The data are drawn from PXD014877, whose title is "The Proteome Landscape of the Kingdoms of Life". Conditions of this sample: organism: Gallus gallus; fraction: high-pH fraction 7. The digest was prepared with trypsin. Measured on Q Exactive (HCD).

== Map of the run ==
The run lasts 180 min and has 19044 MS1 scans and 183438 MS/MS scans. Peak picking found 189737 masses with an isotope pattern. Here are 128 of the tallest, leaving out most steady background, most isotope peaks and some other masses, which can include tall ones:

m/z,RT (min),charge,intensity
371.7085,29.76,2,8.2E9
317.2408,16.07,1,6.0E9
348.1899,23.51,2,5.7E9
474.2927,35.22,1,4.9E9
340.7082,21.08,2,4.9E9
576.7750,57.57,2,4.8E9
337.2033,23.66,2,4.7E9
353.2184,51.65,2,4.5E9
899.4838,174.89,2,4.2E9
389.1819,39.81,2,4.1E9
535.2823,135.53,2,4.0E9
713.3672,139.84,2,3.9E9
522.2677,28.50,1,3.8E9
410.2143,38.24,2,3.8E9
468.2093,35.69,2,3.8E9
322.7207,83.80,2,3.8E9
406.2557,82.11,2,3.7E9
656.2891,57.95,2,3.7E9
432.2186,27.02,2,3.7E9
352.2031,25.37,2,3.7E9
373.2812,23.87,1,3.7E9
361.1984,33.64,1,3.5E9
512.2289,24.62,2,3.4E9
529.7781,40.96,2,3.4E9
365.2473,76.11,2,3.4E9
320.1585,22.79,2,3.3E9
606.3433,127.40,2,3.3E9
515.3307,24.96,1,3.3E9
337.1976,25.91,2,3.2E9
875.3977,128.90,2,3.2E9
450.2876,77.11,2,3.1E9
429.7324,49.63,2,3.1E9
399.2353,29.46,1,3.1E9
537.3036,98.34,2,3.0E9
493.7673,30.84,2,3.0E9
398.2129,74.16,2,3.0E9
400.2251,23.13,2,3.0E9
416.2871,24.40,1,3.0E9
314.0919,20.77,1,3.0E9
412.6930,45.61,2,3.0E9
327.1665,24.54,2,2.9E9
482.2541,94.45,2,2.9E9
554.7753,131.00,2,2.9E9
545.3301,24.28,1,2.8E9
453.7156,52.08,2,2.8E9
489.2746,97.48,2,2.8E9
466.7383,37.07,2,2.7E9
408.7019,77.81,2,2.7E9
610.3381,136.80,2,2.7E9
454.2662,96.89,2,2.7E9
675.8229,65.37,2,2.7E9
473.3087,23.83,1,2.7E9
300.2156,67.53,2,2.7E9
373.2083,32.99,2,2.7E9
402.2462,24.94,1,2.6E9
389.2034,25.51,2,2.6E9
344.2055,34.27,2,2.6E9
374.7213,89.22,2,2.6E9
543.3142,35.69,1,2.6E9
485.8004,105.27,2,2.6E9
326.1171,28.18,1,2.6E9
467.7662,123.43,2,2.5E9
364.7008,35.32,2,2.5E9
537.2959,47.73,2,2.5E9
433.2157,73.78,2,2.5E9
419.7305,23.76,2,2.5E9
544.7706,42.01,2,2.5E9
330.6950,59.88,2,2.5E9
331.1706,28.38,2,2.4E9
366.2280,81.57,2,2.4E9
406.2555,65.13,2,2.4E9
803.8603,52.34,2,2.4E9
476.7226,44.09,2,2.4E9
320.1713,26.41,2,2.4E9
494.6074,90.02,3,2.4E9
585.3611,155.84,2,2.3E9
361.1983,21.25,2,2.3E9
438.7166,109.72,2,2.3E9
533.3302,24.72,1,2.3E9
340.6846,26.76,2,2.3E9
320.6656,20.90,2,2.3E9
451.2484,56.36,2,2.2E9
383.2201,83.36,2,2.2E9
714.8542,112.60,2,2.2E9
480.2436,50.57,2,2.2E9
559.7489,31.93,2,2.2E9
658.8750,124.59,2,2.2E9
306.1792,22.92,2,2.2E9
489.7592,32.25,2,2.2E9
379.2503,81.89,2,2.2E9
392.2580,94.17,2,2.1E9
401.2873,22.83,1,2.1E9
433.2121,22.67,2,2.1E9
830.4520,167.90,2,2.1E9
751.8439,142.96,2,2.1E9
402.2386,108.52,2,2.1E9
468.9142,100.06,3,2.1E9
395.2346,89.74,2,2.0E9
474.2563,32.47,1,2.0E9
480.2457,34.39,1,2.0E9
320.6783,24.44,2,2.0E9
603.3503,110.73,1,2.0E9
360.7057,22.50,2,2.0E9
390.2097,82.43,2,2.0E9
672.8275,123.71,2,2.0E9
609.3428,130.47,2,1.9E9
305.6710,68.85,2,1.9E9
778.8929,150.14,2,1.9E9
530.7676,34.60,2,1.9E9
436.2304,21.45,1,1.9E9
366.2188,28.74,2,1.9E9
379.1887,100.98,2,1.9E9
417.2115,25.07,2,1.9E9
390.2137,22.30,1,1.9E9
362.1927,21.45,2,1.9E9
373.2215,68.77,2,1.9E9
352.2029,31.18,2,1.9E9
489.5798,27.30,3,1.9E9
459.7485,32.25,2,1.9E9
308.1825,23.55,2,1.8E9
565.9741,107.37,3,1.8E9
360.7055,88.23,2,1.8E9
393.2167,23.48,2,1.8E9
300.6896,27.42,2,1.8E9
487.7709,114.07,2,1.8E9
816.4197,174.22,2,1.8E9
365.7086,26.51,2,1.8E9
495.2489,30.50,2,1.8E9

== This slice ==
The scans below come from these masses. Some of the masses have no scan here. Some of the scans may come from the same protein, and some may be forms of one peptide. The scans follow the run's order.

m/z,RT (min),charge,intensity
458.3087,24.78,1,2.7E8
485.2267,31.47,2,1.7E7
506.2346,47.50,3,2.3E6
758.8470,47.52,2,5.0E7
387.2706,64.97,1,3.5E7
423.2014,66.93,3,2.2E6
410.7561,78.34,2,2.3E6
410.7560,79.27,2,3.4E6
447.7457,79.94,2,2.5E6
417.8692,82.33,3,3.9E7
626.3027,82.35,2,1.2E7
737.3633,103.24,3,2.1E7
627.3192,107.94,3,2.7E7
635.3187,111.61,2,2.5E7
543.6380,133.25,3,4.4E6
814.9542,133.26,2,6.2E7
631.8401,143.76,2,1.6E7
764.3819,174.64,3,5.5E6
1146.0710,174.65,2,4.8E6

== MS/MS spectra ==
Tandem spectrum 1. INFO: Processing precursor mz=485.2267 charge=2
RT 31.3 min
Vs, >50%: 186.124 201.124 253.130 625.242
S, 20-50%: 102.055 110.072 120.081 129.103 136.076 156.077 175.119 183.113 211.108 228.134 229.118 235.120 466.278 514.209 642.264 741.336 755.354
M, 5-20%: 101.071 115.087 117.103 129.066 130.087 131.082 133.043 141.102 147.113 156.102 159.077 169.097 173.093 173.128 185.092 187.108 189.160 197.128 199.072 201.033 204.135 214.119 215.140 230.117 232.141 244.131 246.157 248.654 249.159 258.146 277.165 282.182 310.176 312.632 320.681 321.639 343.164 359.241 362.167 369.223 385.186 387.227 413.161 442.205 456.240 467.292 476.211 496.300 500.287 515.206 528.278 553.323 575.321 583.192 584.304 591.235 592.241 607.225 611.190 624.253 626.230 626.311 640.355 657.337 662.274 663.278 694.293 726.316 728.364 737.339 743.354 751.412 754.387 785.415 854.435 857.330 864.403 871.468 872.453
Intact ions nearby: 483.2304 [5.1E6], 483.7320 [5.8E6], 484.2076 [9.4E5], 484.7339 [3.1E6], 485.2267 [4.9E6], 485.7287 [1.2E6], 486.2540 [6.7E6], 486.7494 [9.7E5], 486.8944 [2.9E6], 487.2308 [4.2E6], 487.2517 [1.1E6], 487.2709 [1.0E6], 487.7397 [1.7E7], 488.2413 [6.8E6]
Sequences that fit: {"EVVQTC[+57.0215]PH": 0.99}
Source protein: Gag-Pol polyprotein (R4R041)
Marked peaks:
101.071,imm(Q)
102.055,a1
110.072,imm(H)
133.043,imm(C(cam))
156.077,y1
201.124,a2
211.108,b2-H2O
229.118,b2
235.120,y2-H2O
253.130,y2
310.176,b3-H2O
312.632,y5-H2O^2+
321.639,y5^2+
362.167,y6-H2O^2+
413.161,y3
514.209,y4
624.253,y5-H2O
625.242,y5-NH3
642.264,y5
741.336,y6

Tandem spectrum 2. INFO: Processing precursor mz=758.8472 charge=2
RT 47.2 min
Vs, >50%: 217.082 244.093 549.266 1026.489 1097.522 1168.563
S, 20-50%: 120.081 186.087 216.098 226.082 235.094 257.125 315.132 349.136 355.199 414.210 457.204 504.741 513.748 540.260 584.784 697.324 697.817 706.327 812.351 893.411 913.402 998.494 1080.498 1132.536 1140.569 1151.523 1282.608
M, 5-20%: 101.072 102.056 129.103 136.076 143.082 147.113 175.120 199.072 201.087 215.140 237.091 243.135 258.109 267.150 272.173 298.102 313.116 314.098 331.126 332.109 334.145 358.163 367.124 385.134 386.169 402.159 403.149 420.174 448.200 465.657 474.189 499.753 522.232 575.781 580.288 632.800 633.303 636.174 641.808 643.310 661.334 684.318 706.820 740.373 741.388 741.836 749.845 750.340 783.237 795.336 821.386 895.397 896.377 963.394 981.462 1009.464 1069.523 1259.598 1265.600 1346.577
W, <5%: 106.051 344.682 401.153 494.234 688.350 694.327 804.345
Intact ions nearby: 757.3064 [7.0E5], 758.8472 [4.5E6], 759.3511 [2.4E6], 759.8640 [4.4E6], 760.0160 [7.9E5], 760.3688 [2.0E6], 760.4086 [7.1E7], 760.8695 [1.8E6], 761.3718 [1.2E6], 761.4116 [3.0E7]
Sequences that fit: {"QERPGEDTLAANES": 0.99}
Source protein: Gag-Pol polyprotein (R4R041)
Marked peaks:
101.072,a1
102.056,imm(E)
106.051,y1
143.082,internal-AA
186.087,internal-AN
215.140,internal-TL
216.098,internal-NE-CO
217.082,y2-H2O
226.082,internal-NE-H2O
235.094,y2
244.093,internal-NE
257.125,internal-AAN
258.109,b2
315.132,internal-ANE
331.126,y3-H2O
332.109,y3-NH3
349.136,y3
386.169,internal-AANE
402.159,y4-H2O
403.149,y4-NH3
414.210,b3
420.174,y4
448.200,b8-H2O^2+
457.204,b8^2+
474.189,y5-NH3
494.234,b4-NH3
504.741,b9-H2O^2+
513.748,b9^2+
540.260,b10-H2O^2+
549.266,b10^2+
575.781,b11-H2O^2+
584.784,b11^2+
632.800,b12-H2O^2+
641.808,b12^2+
697.324,b6
697.817,b13-NH3^2+
706.327,b13^2+
749.845,precursor-H2O^2+
750.340,precursor-NH3^2+
795.336,b7-NH3
812.351,b7
895.397,b8-H2O
896.377,b8-NH3
913.402,b8
998.494,a9
1009.464,b9-NH3
1026.489,b9
1069.523,a10
1080.498,b10-NH3
1097.522,b10
1140.569,a11
1151.523,b11-NH3
1168.563,b11
1259.598,y12
1282.608,b12

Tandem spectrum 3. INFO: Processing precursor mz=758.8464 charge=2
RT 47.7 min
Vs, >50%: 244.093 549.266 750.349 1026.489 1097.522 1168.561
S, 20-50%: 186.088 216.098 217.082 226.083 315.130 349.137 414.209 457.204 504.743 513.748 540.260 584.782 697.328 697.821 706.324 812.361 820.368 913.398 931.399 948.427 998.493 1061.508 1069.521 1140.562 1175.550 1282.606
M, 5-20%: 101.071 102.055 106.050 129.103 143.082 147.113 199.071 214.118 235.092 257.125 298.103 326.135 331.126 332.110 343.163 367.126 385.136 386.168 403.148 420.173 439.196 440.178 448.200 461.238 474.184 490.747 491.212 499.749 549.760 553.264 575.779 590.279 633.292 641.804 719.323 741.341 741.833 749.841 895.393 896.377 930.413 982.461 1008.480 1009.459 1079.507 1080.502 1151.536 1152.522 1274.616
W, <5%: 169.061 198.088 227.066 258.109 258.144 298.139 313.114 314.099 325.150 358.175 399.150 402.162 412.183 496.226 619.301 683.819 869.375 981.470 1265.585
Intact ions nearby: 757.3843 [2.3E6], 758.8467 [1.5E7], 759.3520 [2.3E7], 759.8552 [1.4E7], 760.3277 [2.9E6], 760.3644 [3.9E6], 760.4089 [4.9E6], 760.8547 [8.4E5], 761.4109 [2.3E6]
The same precursor as scan 2. The peaks in common include that scan's b11^2+, b12, b12^2+, b13^2+, y1, y2, y3 and y4.
Sequences that fit: {"QERPGEDTLAANES": 0.99}
Source protein: Gag-Pol polyprotein (R4R041)
Marked peaks:
101.071,a1
102.055,imm(E)
106.050,y1
143.082,internal-AA
186.088,internal-AN
216.098,internal-NE-CO
217.082,y2-H2O
226.083,internal-NE-H2O
235.092,y2
244.093,internal-NE
257.125,internal-AAN
258.109,b2
315.130,internal-ANE
331.126,y3-H2O
332.110,y3-NH3
349.137,y3
386.168,internal-AANE
399.150,internal-PGED
402.162,y4-H2O
403.148,y4-NH3
414.209,b3
420.173,y4
448.200,b8-H2O^2+
457.204,b8^2+
474.184,y5-NH3
491.212,y5
504.743,b9-H2O^2+
513.748,b9^2+
540.260,b10-H2O^2+
549.266,b10^2+
575.779,b11-H2O^2+
584.782,b11^2+
633.292,b12-NH3^2+
641.804,b12^2+
697.328,b6
697.821,b13-NH3^2+
706.324,b13^2+
749.841,precursor-H2O^2+
812.361,b7
820.368,y8
895.393,b8-H2O
896.377,b8-NH3
913.398,b8
931.399,y9-H2O
998.493,a9
1008.480,b9-H2O
1009.459,b9-NH3
1026.489,b9
1069.521,a10
1079.507,b10-H2O
1080.502,b10-NH3
1097.522,b10
1140.562,a11
1151.536,b11-NH3
1168.561,b11
1265.585,b12-NH3
1282.606,b12

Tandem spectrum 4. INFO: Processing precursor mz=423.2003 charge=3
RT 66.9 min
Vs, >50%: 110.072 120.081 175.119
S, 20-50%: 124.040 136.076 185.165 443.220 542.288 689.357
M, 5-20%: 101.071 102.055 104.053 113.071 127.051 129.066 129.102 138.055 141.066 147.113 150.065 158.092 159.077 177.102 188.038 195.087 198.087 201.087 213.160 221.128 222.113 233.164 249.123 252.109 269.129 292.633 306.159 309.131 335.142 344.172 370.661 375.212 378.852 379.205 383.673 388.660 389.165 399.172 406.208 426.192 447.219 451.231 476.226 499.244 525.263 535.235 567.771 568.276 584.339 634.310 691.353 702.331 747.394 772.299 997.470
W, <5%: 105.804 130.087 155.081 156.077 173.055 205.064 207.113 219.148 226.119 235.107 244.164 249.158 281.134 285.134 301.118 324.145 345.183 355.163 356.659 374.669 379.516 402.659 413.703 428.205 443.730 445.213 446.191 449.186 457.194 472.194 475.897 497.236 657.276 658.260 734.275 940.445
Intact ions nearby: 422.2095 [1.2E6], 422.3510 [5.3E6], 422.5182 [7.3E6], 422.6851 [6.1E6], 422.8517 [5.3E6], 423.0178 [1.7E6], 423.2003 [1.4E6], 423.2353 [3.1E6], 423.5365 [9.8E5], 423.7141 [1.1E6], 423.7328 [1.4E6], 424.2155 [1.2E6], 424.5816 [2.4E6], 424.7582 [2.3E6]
Sequences that fit: {"AM[+15.9949]YALNHFER": 0.85}
Source protein: Gag-Pol polyprotein (R4R041)
Marked peaks:
102.055,imm(E)
104.053,imm(M)
110.072,imm(H)
120.081,imm(F)
136.076,imm(Y)
155.081,b2-CH4SO
158.092,y1-NH3
175.119,y1
226.119,y3^2+
443.730,y7^2+
451.231,y3
525.263,y8^2+
702.331,y5

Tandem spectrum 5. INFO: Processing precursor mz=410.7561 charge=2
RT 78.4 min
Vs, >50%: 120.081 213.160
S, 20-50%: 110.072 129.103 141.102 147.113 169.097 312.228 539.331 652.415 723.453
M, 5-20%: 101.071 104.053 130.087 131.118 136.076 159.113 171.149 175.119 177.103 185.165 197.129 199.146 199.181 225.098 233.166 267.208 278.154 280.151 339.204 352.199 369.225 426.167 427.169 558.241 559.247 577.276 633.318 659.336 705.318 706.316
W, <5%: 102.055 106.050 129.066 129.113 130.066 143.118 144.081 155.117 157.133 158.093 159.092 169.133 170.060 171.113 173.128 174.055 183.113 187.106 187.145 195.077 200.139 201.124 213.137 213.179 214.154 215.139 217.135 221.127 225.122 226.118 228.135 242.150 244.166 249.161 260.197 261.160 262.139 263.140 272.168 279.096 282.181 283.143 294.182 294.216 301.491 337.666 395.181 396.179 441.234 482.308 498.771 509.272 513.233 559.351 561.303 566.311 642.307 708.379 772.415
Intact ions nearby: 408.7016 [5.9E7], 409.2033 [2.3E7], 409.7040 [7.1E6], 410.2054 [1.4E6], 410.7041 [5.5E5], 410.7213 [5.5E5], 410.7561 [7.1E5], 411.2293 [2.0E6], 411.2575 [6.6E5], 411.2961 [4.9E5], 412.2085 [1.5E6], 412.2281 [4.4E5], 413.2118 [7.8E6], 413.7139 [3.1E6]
Sequences that fit: {"PALGIPPR": 0.99}
Source protein: Gag-Pol polyprotein (R4R041)
Marked peaks:
129.113,imm(R)
141.102,a2
158.093,y1-NH3
169.097,b2
175.119,y1
242.150,internal-ALG
272.168,y2
282.181,b3
339.204,b4
352.199,y3-NH3
369.225,y3
482.308,y4
539.331,y5
652.415,y6
723.453,y7

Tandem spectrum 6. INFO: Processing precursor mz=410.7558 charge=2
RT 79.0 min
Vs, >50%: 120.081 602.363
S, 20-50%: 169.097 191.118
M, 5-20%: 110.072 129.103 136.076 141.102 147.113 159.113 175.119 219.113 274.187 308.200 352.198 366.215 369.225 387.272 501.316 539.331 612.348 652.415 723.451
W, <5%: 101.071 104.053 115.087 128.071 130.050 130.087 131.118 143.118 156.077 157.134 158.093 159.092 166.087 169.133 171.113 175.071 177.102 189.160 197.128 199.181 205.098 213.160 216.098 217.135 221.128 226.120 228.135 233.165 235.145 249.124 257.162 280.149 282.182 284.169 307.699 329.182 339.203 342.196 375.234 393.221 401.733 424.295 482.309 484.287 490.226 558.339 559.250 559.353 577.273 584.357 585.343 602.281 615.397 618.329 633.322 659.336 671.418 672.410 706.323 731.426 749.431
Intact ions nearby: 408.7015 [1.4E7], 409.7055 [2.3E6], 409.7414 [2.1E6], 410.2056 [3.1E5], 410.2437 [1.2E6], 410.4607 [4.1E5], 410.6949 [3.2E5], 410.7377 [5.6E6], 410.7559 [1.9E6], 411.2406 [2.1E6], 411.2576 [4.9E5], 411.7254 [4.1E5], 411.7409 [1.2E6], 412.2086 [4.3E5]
The same precursor as scan 5. Shared peaks include that scan's b3, b4, y1, y3, y4, y5, y6 and y7.
Sequences that fit: {"PALGIPPR": 0.99}
Source protein: Gag-Pol polyprotein (R4R041)
Marked peaks:
141.102,a2
158.093,y1-NH3
169.097,b2
175.119,y1
282.182,b3
308.200,internal-IPP
339.203,b4
352.198,y3-NH3
369.225,y3
482.309,y4
539.331,y5
652.415,y6
723.451,y7

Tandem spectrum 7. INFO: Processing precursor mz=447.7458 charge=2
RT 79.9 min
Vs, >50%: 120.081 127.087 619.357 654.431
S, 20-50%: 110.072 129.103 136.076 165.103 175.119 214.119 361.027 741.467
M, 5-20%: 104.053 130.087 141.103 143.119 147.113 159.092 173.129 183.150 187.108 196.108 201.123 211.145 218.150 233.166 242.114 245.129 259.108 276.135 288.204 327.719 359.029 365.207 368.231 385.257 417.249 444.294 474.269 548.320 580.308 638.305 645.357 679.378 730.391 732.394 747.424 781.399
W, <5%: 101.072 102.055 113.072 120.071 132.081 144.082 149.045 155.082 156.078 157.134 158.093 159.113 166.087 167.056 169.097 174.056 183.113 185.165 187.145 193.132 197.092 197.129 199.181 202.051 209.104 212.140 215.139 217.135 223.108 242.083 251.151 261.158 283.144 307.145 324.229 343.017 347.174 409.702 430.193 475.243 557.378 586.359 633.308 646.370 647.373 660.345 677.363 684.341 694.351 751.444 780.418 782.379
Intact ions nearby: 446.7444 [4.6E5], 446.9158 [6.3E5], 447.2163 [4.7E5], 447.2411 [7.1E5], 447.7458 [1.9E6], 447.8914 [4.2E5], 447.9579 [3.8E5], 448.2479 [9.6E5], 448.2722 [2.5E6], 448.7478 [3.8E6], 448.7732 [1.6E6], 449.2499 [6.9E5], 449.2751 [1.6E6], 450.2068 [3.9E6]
Sequences that fit: {"FQAYPLR": 0.99}
Source protein: Gag-Pol polyprotein (R4R041)
Marked peaks:
101.072,imm(Q)
120.081,imm(F)
136.076,imm(Y)
158.093,y1-NH3
175.119,y1
259.108,b2-NH3
276.135,b2
288.204,y2
347.174,b3
368.231,y3-NH3
385.257,y3
548.320,y4
619.357,y5
730.391,y6-NH3
747.424,y6

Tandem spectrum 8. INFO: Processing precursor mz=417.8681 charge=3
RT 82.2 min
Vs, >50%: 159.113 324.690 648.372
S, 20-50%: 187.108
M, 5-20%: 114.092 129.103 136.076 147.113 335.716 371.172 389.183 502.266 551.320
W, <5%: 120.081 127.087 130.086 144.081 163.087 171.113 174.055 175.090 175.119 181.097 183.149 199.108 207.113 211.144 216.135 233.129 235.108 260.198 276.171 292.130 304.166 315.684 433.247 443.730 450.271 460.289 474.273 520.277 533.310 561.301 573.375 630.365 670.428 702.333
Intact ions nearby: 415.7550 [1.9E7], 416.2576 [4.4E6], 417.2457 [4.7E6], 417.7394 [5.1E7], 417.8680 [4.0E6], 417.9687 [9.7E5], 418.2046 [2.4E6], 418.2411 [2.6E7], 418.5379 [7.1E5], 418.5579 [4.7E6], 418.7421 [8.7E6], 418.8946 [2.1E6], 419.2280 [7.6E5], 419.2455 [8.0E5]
Compared with scan 4, this peptide measures about 16.00 Da lighter. The peaks in common include that scan's y1, y5 and y7^2+.
Sequences that fit: {"AMYALNHFER": 0.90}
Source protein: Gag-Pol polyprotein (R4R041)
Marked peaks:
120.081,imm(F)
136.076,imm(Y)
175.090,a2
175.119,y1
304.166,y2
443.730,y7^2+
702.333,y5

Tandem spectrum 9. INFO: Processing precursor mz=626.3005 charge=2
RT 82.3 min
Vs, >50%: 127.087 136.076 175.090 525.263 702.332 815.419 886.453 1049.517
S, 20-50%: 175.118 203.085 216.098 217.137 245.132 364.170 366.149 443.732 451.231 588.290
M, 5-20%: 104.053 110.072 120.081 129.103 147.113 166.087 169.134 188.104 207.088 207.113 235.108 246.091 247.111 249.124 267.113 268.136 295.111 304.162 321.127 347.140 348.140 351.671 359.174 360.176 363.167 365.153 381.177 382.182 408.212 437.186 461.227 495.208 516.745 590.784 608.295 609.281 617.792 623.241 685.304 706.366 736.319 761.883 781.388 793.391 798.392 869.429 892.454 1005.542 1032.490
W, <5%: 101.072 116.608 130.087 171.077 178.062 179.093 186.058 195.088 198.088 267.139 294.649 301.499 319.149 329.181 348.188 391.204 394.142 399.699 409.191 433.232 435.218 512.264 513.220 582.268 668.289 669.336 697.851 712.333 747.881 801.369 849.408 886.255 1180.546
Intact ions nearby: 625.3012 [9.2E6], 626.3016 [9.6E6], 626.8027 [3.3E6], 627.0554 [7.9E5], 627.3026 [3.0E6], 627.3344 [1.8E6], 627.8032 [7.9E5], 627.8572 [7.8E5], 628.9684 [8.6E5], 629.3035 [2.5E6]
Same neutral mass as scan 8, in a different charge state and at about the same time. The peaks in common include that scan's y1, y2, y5 and y7^2+.
Sequences that fit: {"AMYALNHFER": 0.99}
Source protein: Gag-Pol polyprotein (R4R041)
Marked peaks:
104.053,imm(M)
110.072,imm(H)
120.081,imm(F)
136.076,imm(Y)
175.090,a2
175.118,y1
203.085,b2
207.113,internal-YA-CO
235.108,internal-YA
295.111,internal-MY
304.162,y2
348.140,b3-H2O
351.671,y5^2+
366.149,b3
399.699,y6-NH3^2+
408.212,y6^2+
409.191,a4
435.218,y7-NH3^2+
437.186,b4
443.732,y7^2+
451.231,y3
512.264,internal-LNHF
516.745,y8-NH3^2+
525.263,y8^2+
582.268,y9-NH3^2+
588.290,y4
590.784,y9^2+
617.792,precursor-NH3^2+
685.304,y5-NH3
702.332,y5
798.392,y6-NH3
801.369,b7
815.419,y6
869.429,y7-NH3
886.453,y7
1032.490,y8-NH3
1049.517,y8

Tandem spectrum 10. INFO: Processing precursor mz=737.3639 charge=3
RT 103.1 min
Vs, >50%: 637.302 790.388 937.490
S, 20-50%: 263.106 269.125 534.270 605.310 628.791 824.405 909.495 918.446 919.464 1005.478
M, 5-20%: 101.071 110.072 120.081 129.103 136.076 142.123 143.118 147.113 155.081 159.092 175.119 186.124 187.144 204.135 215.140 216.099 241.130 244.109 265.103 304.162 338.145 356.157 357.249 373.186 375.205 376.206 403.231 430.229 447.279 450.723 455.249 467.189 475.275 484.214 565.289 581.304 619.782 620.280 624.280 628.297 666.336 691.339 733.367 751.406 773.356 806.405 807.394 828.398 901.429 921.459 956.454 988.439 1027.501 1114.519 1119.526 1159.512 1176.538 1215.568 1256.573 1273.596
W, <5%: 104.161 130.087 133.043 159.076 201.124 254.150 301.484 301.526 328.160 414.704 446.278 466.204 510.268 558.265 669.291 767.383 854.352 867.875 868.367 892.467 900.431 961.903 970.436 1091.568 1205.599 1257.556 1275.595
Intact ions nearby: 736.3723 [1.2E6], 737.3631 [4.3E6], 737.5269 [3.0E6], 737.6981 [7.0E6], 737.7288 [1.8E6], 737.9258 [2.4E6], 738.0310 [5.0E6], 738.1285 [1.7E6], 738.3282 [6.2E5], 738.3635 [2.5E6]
Sequences that fit: {"WGIAHTTGIPGNSQGQAMVER": 0.99}
Source protein: Gag-Pol polyprotein (R4R041)
Marked peaks:
101.071,imm(Q)
110.072,imm(H)
155.081,internal-PG
159.076,internal-TG
159.092,imm(W)
175.119,y1
216.099,internal-SQ
244.109,b2
269.125,internal-PGN
304.162,y2
356.157,internal-PGNS
403.231,y3
450.723,y8-H2O^2+
484.214,internal-PGNSQ
534.270,y4
565.289,b5
605.310,y5
628.297,y12-H2O^2+
628.791,y12-NH3^2+
637.302,y12^2+
666.336,b6
733.367,y6
767.383,b7
773.356,y7-NH3
790.388,y7
824.405,b8
900.431,y8-H2O
909.495,a9
918.446,y8
937.490,b9
1005.478,y9
1091.568,b11
1119.526,y10
1159.512,y11-NH3
1176.538,y11
1205.599,b12
1256.573,y12-NH3
1273.596,y12

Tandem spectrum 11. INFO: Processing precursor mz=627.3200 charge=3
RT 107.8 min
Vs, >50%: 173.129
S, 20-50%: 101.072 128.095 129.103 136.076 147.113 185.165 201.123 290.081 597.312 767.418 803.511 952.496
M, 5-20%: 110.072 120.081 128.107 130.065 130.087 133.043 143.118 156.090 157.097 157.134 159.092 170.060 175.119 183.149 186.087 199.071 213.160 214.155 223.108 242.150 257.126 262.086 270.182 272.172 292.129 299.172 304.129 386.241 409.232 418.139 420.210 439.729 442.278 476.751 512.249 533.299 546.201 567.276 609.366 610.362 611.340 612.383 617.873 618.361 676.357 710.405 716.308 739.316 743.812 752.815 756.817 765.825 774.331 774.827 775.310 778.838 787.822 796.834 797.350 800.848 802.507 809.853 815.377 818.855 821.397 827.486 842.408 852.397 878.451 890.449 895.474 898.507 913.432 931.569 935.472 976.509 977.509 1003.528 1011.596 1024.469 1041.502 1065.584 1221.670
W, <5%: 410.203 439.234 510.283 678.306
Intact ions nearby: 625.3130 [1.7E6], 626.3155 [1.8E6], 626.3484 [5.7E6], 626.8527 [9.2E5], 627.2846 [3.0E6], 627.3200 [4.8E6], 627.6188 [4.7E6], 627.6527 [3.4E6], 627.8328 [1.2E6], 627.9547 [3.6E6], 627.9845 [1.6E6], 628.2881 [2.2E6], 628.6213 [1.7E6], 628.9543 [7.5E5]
Sequences that fit: {"C[+57.0215]EQGAIGVLGQGLSTHPR": 0.99}
Source protein: Gag-Pol polyprotein (R4R041)
Marked peaks:
101.072,imm(Q)
110.072,imm(H)
133.043,a1
175.119,y1
242.150,internal-GAI
257.126,internal-QGA
262.086,a2
270.182,internal-IGV
272.172,y2
290.081,b2
299.172,internal-LGQ
409.232,y3
418.139,b3
439.234,y8-H2O^2+
439.729,y8-NH3^2+
476.751,y9^2+
510.283,y4
533.299,y10^2+
546.201,b5
597.312,y5
611.340,y12^2+
710.405,y6
716.308,b7
767.418,y7
797.350,b8-H2O
815.377,b8
878.451,y8-NH3
895.474,y8
935.472,y9-NH3
952.496,y9
1065.584,y10
1221.670,y12

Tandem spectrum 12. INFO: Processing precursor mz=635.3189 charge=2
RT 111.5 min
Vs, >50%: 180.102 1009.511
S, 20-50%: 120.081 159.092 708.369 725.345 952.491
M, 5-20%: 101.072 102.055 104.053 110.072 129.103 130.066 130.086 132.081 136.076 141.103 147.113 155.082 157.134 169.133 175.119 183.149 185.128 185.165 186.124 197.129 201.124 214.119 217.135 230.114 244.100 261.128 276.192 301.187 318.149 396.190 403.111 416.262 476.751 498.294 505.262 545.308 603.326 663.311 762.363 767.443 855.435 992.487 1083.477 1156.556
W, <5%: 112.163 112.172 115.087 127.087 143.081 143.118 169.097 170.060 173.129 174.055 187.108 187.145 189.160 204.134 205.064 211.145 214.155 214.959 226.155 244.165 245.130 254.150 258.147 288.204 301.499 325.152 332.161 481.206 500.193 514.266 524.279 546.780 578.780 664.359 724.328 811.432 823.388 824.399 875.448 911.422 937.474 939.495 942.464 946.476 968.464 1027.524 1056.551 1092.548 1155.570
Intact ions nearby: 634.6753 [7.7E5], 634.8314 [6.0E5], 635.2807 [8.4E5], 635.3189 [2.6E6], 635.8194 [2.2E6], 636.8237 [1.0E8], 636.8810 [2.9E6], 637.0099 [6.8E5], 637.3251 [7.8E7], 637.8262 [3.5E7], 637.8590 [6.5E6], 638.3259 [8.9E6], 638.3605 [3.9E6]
Sequences that fit: {"LM[+15.9949]GPFYEQLR": 0.99}
Source protein: Gag-Pol polyprotein (R4R041)
Marked peaks:
101.072,imm(Q)
102.055,imm(E)
104.053,imm(M)
120.081,imm(F)
136.076,imm(Y)
175.119,y1
197.129,b2-CH4SO
254.150,b3-CH4SO
261.128,b2
288.204,y2
318.149,b3
416.262,y3
476.751,y7^2+
505.262,y8^2+
545.308,y4
546.780,y9-CH4SO^2+
578.780,y9^2+
603.326,precursor-CH4SO^2+
708.369,y5
725.345,b6
855.435,y6
952.491,y7
992.487,y8-NH3
1009.511,y8
1092.548,y9-CH4SO
1156.556,y9

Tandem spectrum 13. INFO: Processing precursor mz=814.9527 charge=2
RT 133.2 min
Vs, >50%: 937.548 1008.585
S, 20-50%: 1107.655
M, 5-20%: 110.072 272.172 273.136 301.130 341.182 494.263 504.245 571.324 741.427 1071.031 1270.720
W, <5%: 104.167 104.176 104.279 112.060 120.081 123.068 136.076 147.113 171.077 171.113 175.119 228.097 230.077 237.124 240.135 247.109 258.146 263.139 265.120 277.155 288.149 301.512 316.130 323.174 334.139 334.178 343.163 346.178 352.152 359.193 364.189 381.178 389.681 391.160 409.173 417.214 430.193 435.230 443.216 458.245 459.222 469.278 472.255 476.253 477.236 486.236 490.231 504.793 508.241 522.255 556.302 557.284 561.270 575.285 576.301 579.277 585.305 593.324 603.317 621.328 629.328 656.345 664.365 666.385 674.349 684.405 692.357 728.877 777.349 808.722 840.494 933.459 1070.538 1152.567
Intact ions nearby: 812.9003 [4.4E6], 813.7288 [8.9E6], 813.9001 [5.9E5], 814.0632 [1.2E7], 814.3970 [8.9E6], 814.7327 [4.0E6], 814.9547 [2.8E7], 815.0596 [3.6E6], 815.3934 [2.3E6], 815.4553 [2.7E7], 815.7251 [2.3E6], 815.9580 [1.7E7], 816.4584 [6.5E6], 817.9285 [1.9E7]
Sequences that fit: {"LGSTYVAPVGLVAEPR": 0.99}
Source protein: Gag-Pol polyprotein (R4R041)
Marked peaks:
136.076,imm(Y)
171.113,b2
175.119,y1
237.124,internal-TY-CO
240.135,b3-H2O
247.109,internal-TY-H2O
258.146,b3
263.139,internal-YV
265.120,internal-TY
272.172,y2
334.139,internal-STY-H2O
334.178,internal-YVA
341.182,b4-H2O
346.178,internal-TYV-H2O
352.152,internal-STY
359.193,b4
364.189,internal-TYV
409.173,internal-GSTY
469.278,y9^2+
472.255,y4
494.263,a5
504.245,b5-H2O
504.793,y10^2+
522.255,b5
571.324,y5
603.317,b6-H2O
621.328,b6
664.365,a7
674.349,b7-H2O
684.405,y6
692.357,b7
741.427,y7
840.494,y8
937.548,y9
1008.585,y10
1107.655,y11
1270.720,y12

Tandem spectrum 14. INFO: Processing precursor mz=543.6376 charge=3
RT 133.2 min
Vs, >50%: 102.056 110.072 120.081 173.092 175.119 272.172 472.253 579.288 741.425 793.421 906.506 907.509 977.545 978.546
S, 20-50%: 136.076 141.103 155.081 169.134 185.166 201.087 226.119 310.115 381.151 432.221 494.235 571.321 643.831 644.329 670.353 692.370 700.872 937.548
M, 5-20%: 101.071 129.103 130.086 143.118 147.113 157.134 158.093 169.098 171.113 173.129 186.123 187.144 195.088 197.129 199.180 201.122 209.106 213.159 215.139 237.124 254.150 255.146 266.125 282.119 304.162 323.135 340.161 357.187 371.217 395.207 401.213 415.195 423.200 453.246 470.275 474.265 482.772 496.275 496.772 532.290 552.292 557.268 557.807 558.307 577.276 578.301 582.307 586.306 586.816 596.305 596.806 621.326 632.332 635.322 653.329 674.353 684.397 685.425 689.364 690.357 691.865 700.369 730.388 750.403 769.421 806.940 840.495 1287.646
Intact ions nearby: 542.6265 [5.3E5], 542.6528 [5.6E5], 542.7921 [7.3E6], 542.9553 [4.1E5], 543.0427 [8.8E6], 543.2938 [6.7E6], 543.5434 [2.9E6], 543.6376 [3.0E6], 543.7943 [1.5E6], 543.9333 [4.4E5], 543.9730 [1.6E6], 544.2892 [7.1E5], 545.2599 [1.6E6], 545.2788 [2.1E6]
The same neutral mass as scan 13, in a different charge state and at about the same time. The peaks in common include scan 13's b6, y1, y2, y4, y5, y7, y8 and y9.
Sequences that fit: {"LGSTYVAPVGLVAEPR": 0.99}
Source protein: Gag-Pol polyprotein (R4R041)
Marked peaks:
102.056,imm(E)
136.076,imm(Y)
143.118,a2
158.093,y1-NH3
171.113,b2
175.119,y1
254.150,internal-PVG
255.146,y2-NH3
272.172,y2
371.217,y7^2+
401.213,y3
472.253,y4
571.321,y5
621.326,b6
674.353,b7-H2O
741.425,y7
840.495,y8
937.548,y9

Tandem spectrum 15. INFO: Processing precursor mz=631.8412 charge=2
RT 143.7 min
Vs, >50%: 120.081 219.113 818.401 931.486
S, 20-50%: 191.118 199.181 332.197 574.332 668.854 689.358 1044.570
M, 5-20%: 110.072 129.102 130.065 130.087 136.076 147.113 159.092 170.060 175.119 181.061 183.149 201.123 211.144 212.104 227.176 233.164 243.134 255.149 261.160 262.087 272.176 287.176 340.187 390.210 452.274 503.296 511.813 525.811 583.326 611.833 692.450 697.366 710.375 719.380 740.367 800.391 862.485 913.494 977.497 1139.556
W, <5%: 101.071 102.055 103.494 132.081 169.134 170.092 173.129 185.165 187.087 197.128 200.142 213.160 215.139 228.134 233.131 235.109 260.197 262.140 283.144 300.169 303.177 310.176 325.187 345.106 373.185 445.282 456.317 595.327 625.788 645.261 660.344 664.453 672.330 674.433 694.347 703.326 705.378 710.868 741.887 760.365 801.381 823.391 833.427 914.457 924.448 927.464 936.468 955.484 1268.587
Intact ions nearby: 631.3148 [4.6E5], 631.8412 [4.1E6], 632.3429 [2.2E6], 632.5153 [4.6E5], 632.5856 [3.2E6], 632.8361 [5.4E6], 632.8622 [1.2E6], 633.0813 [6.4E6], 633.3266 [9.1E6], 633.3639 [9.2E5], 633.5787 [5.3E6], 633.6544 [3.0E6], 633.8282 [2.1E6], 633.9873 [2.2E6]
Sequences that fit: {"AFILEDALSQR": 0.99}
Source protein: Gag-Pol polyprotein (R4R041)
Marked peaks:
101.071,imm(Q)
102.055,imm(E)
120.081,imm(F)
173.129,internal-LS-CO
175.119,y1
191.118,a2
199.181,internal-IL-CO
201.123,internal-LS
215.139,internal-LE-CO
219.113,b2
227.176,internal-IL
233.164,internal-FI-CO
243.134,internal-LE
261.160,internal-FI
303.177,y2
332.197,b3
373.185,y3-NH3
390.210,y3
445.282,b4
503.296,y4
672.330,y6-NH3
689.358,b6
800.391,y7-H2O
801.381,y7-NH3
818.401,y7
914.457,y8-NH3
931.486,y8
1044.570,y9

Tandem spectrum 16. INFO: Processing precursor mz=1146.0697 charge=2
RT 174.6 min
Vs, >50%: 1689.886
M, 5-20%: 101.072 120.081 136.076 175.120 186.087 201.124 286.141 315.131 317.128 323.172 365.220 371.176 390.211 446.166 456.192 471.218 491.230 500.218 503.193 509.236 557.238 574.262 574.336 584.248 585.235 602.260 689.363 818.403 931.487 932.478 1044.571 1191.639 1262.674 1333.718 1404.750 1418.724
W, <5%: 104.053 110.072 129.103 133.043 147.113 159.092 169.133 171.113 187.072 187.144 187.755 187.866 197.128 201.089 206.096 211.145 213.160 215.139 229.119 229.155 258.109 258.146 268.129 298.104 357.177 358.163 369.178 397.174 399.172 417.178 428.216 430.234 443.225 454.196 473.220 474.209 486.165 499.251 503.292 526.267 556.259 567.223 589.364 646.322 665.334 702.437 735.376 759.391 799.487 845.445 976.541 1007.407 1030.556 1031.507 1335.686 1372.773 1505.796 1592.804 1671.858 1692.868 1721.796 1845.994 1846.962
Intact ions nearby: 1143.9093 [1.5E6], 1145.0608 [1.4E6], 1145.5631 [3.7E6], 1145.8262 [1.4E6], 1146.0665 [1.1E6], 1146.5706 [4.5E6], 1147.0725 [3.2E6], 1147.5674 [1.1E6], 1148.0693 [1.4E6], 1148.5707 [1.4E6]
Relative to scan 15, the neutral mass is about 1028.46 Da heavier. The peaks in common include that scan's y1, y3, y4, y7, y8 and y9.
Sequences that fit: {"MGQEGVPSTAAAFILEDALSQR": 0.99}
Source protein: Gag-Pol polyprotein (R4R041)
Marked peaks:
101.072,imm(Q)
104.053,imm(M)
120.081,imm(F)
169.133,internal-VP-CO
175.120,y1
186.087,internal-GQ
187.072,internal-EG
197.128,internal-VP
201.124,internal-LS
258.109,internal-QE
268.129,internal-EGV-H2O
286.141,internal-EGV
315.131,internal-GQE
317.128,b3
357.177,internal-PSTA
358.163,internal-LED
390.211,y3
428.216,internal-PSTAA
446.166,b4
486.165,b5-NH3
499.251,internal-PSTAAA
503.193,b5
503.292,y4
574.336,y5
584.248,b6-H2O
585.235,b6-NH3
602.260,b6
689.363,y6
818.403,y7
845.445,y16^2+
931.487,y8
1044.571,y9
1191.639,y10
1262.674,y11
1333.718,y12
1404.750,y13
1505.796,y14
1671.858,y16-H2O
1689.886,y16
1845.994,y18

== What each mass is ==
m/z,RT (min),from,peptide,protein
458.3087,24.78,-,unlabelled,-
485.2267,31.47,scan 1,EVVQTC[+57.0215]PH,Gag-Pol polyprotein (R4R041)
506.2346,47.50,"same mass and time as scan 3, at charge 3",QERPGEDTLAANES,Gag-Pol polyprotein (R4R041)
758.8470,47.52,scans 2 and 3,QERPGEDTLAANES,Gag-Pol polyprotein (R4R041)
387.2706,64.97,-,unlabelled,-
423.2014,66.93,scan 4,AM[+15.9949]YALNHFER,Gag-Pol polyprotein (R4R041)
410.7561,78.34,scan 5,PALGIPPR,Gag-Pol polyprotein (R4R041)
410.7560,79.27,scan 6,PALGIPPR,Gag-Pol polyprotein (R4R041)
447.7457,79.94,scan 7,FQAYPLR,Gag-Pol polyprotein (R4R041)
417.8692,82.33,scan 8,AMYALNHFER,Gag-Pol polyprotein (R4R041)
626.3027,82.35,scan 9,AMYALNHFER,Gag-Pol polyprotein (R4R041)
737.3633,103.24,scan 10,WGIAHTTGIPGNSQGQAMVER,Gag-Pol polyprotein (R4R041)
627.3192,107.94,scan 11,C[+57.0215]EQGAIGVLGQGLSTHPR,Gag-Pol polyprotein (R4R041)
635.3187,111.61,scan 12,LM[+15.9949]GPFYEQLR,Gag-Pol polyprotein (R4R041)
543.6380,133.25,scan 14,LGSTYVAPVGLVAEPR,Gag-Pol polyprotein (R4R041)
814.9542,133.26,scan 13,LGSTYVAPVGLVAEPR,Gag-Pol polyprotein (R4R041)
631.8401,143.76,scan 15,AFILEDALSQR,Gag-Pol polyprotein (R4R041)
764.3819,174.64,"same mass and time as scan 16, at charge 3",MGQEGVPSTAAAFILEDALSQR,Gag-Pol polyprotein (R4R041)
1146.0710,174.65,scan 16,MGQEGVPSTAAAFILEDALSQR,Gag-Pol polyprotein (R4R041)

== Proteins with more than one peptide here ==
- Scans 1, 2, 3, 4, 5, 6, 7, 8, 9, 10, 11, 12, 13, 14, 15 and 16: 11 peptides of Gag-Pol polyprotein (R4R041). These scans cover residues 938-953, 972-989, 1035-1052, 1224-1245, 1277-1283, 1312-1319, 1418-1438, 1472-1481 and 1590-1603 of its 1603 residues.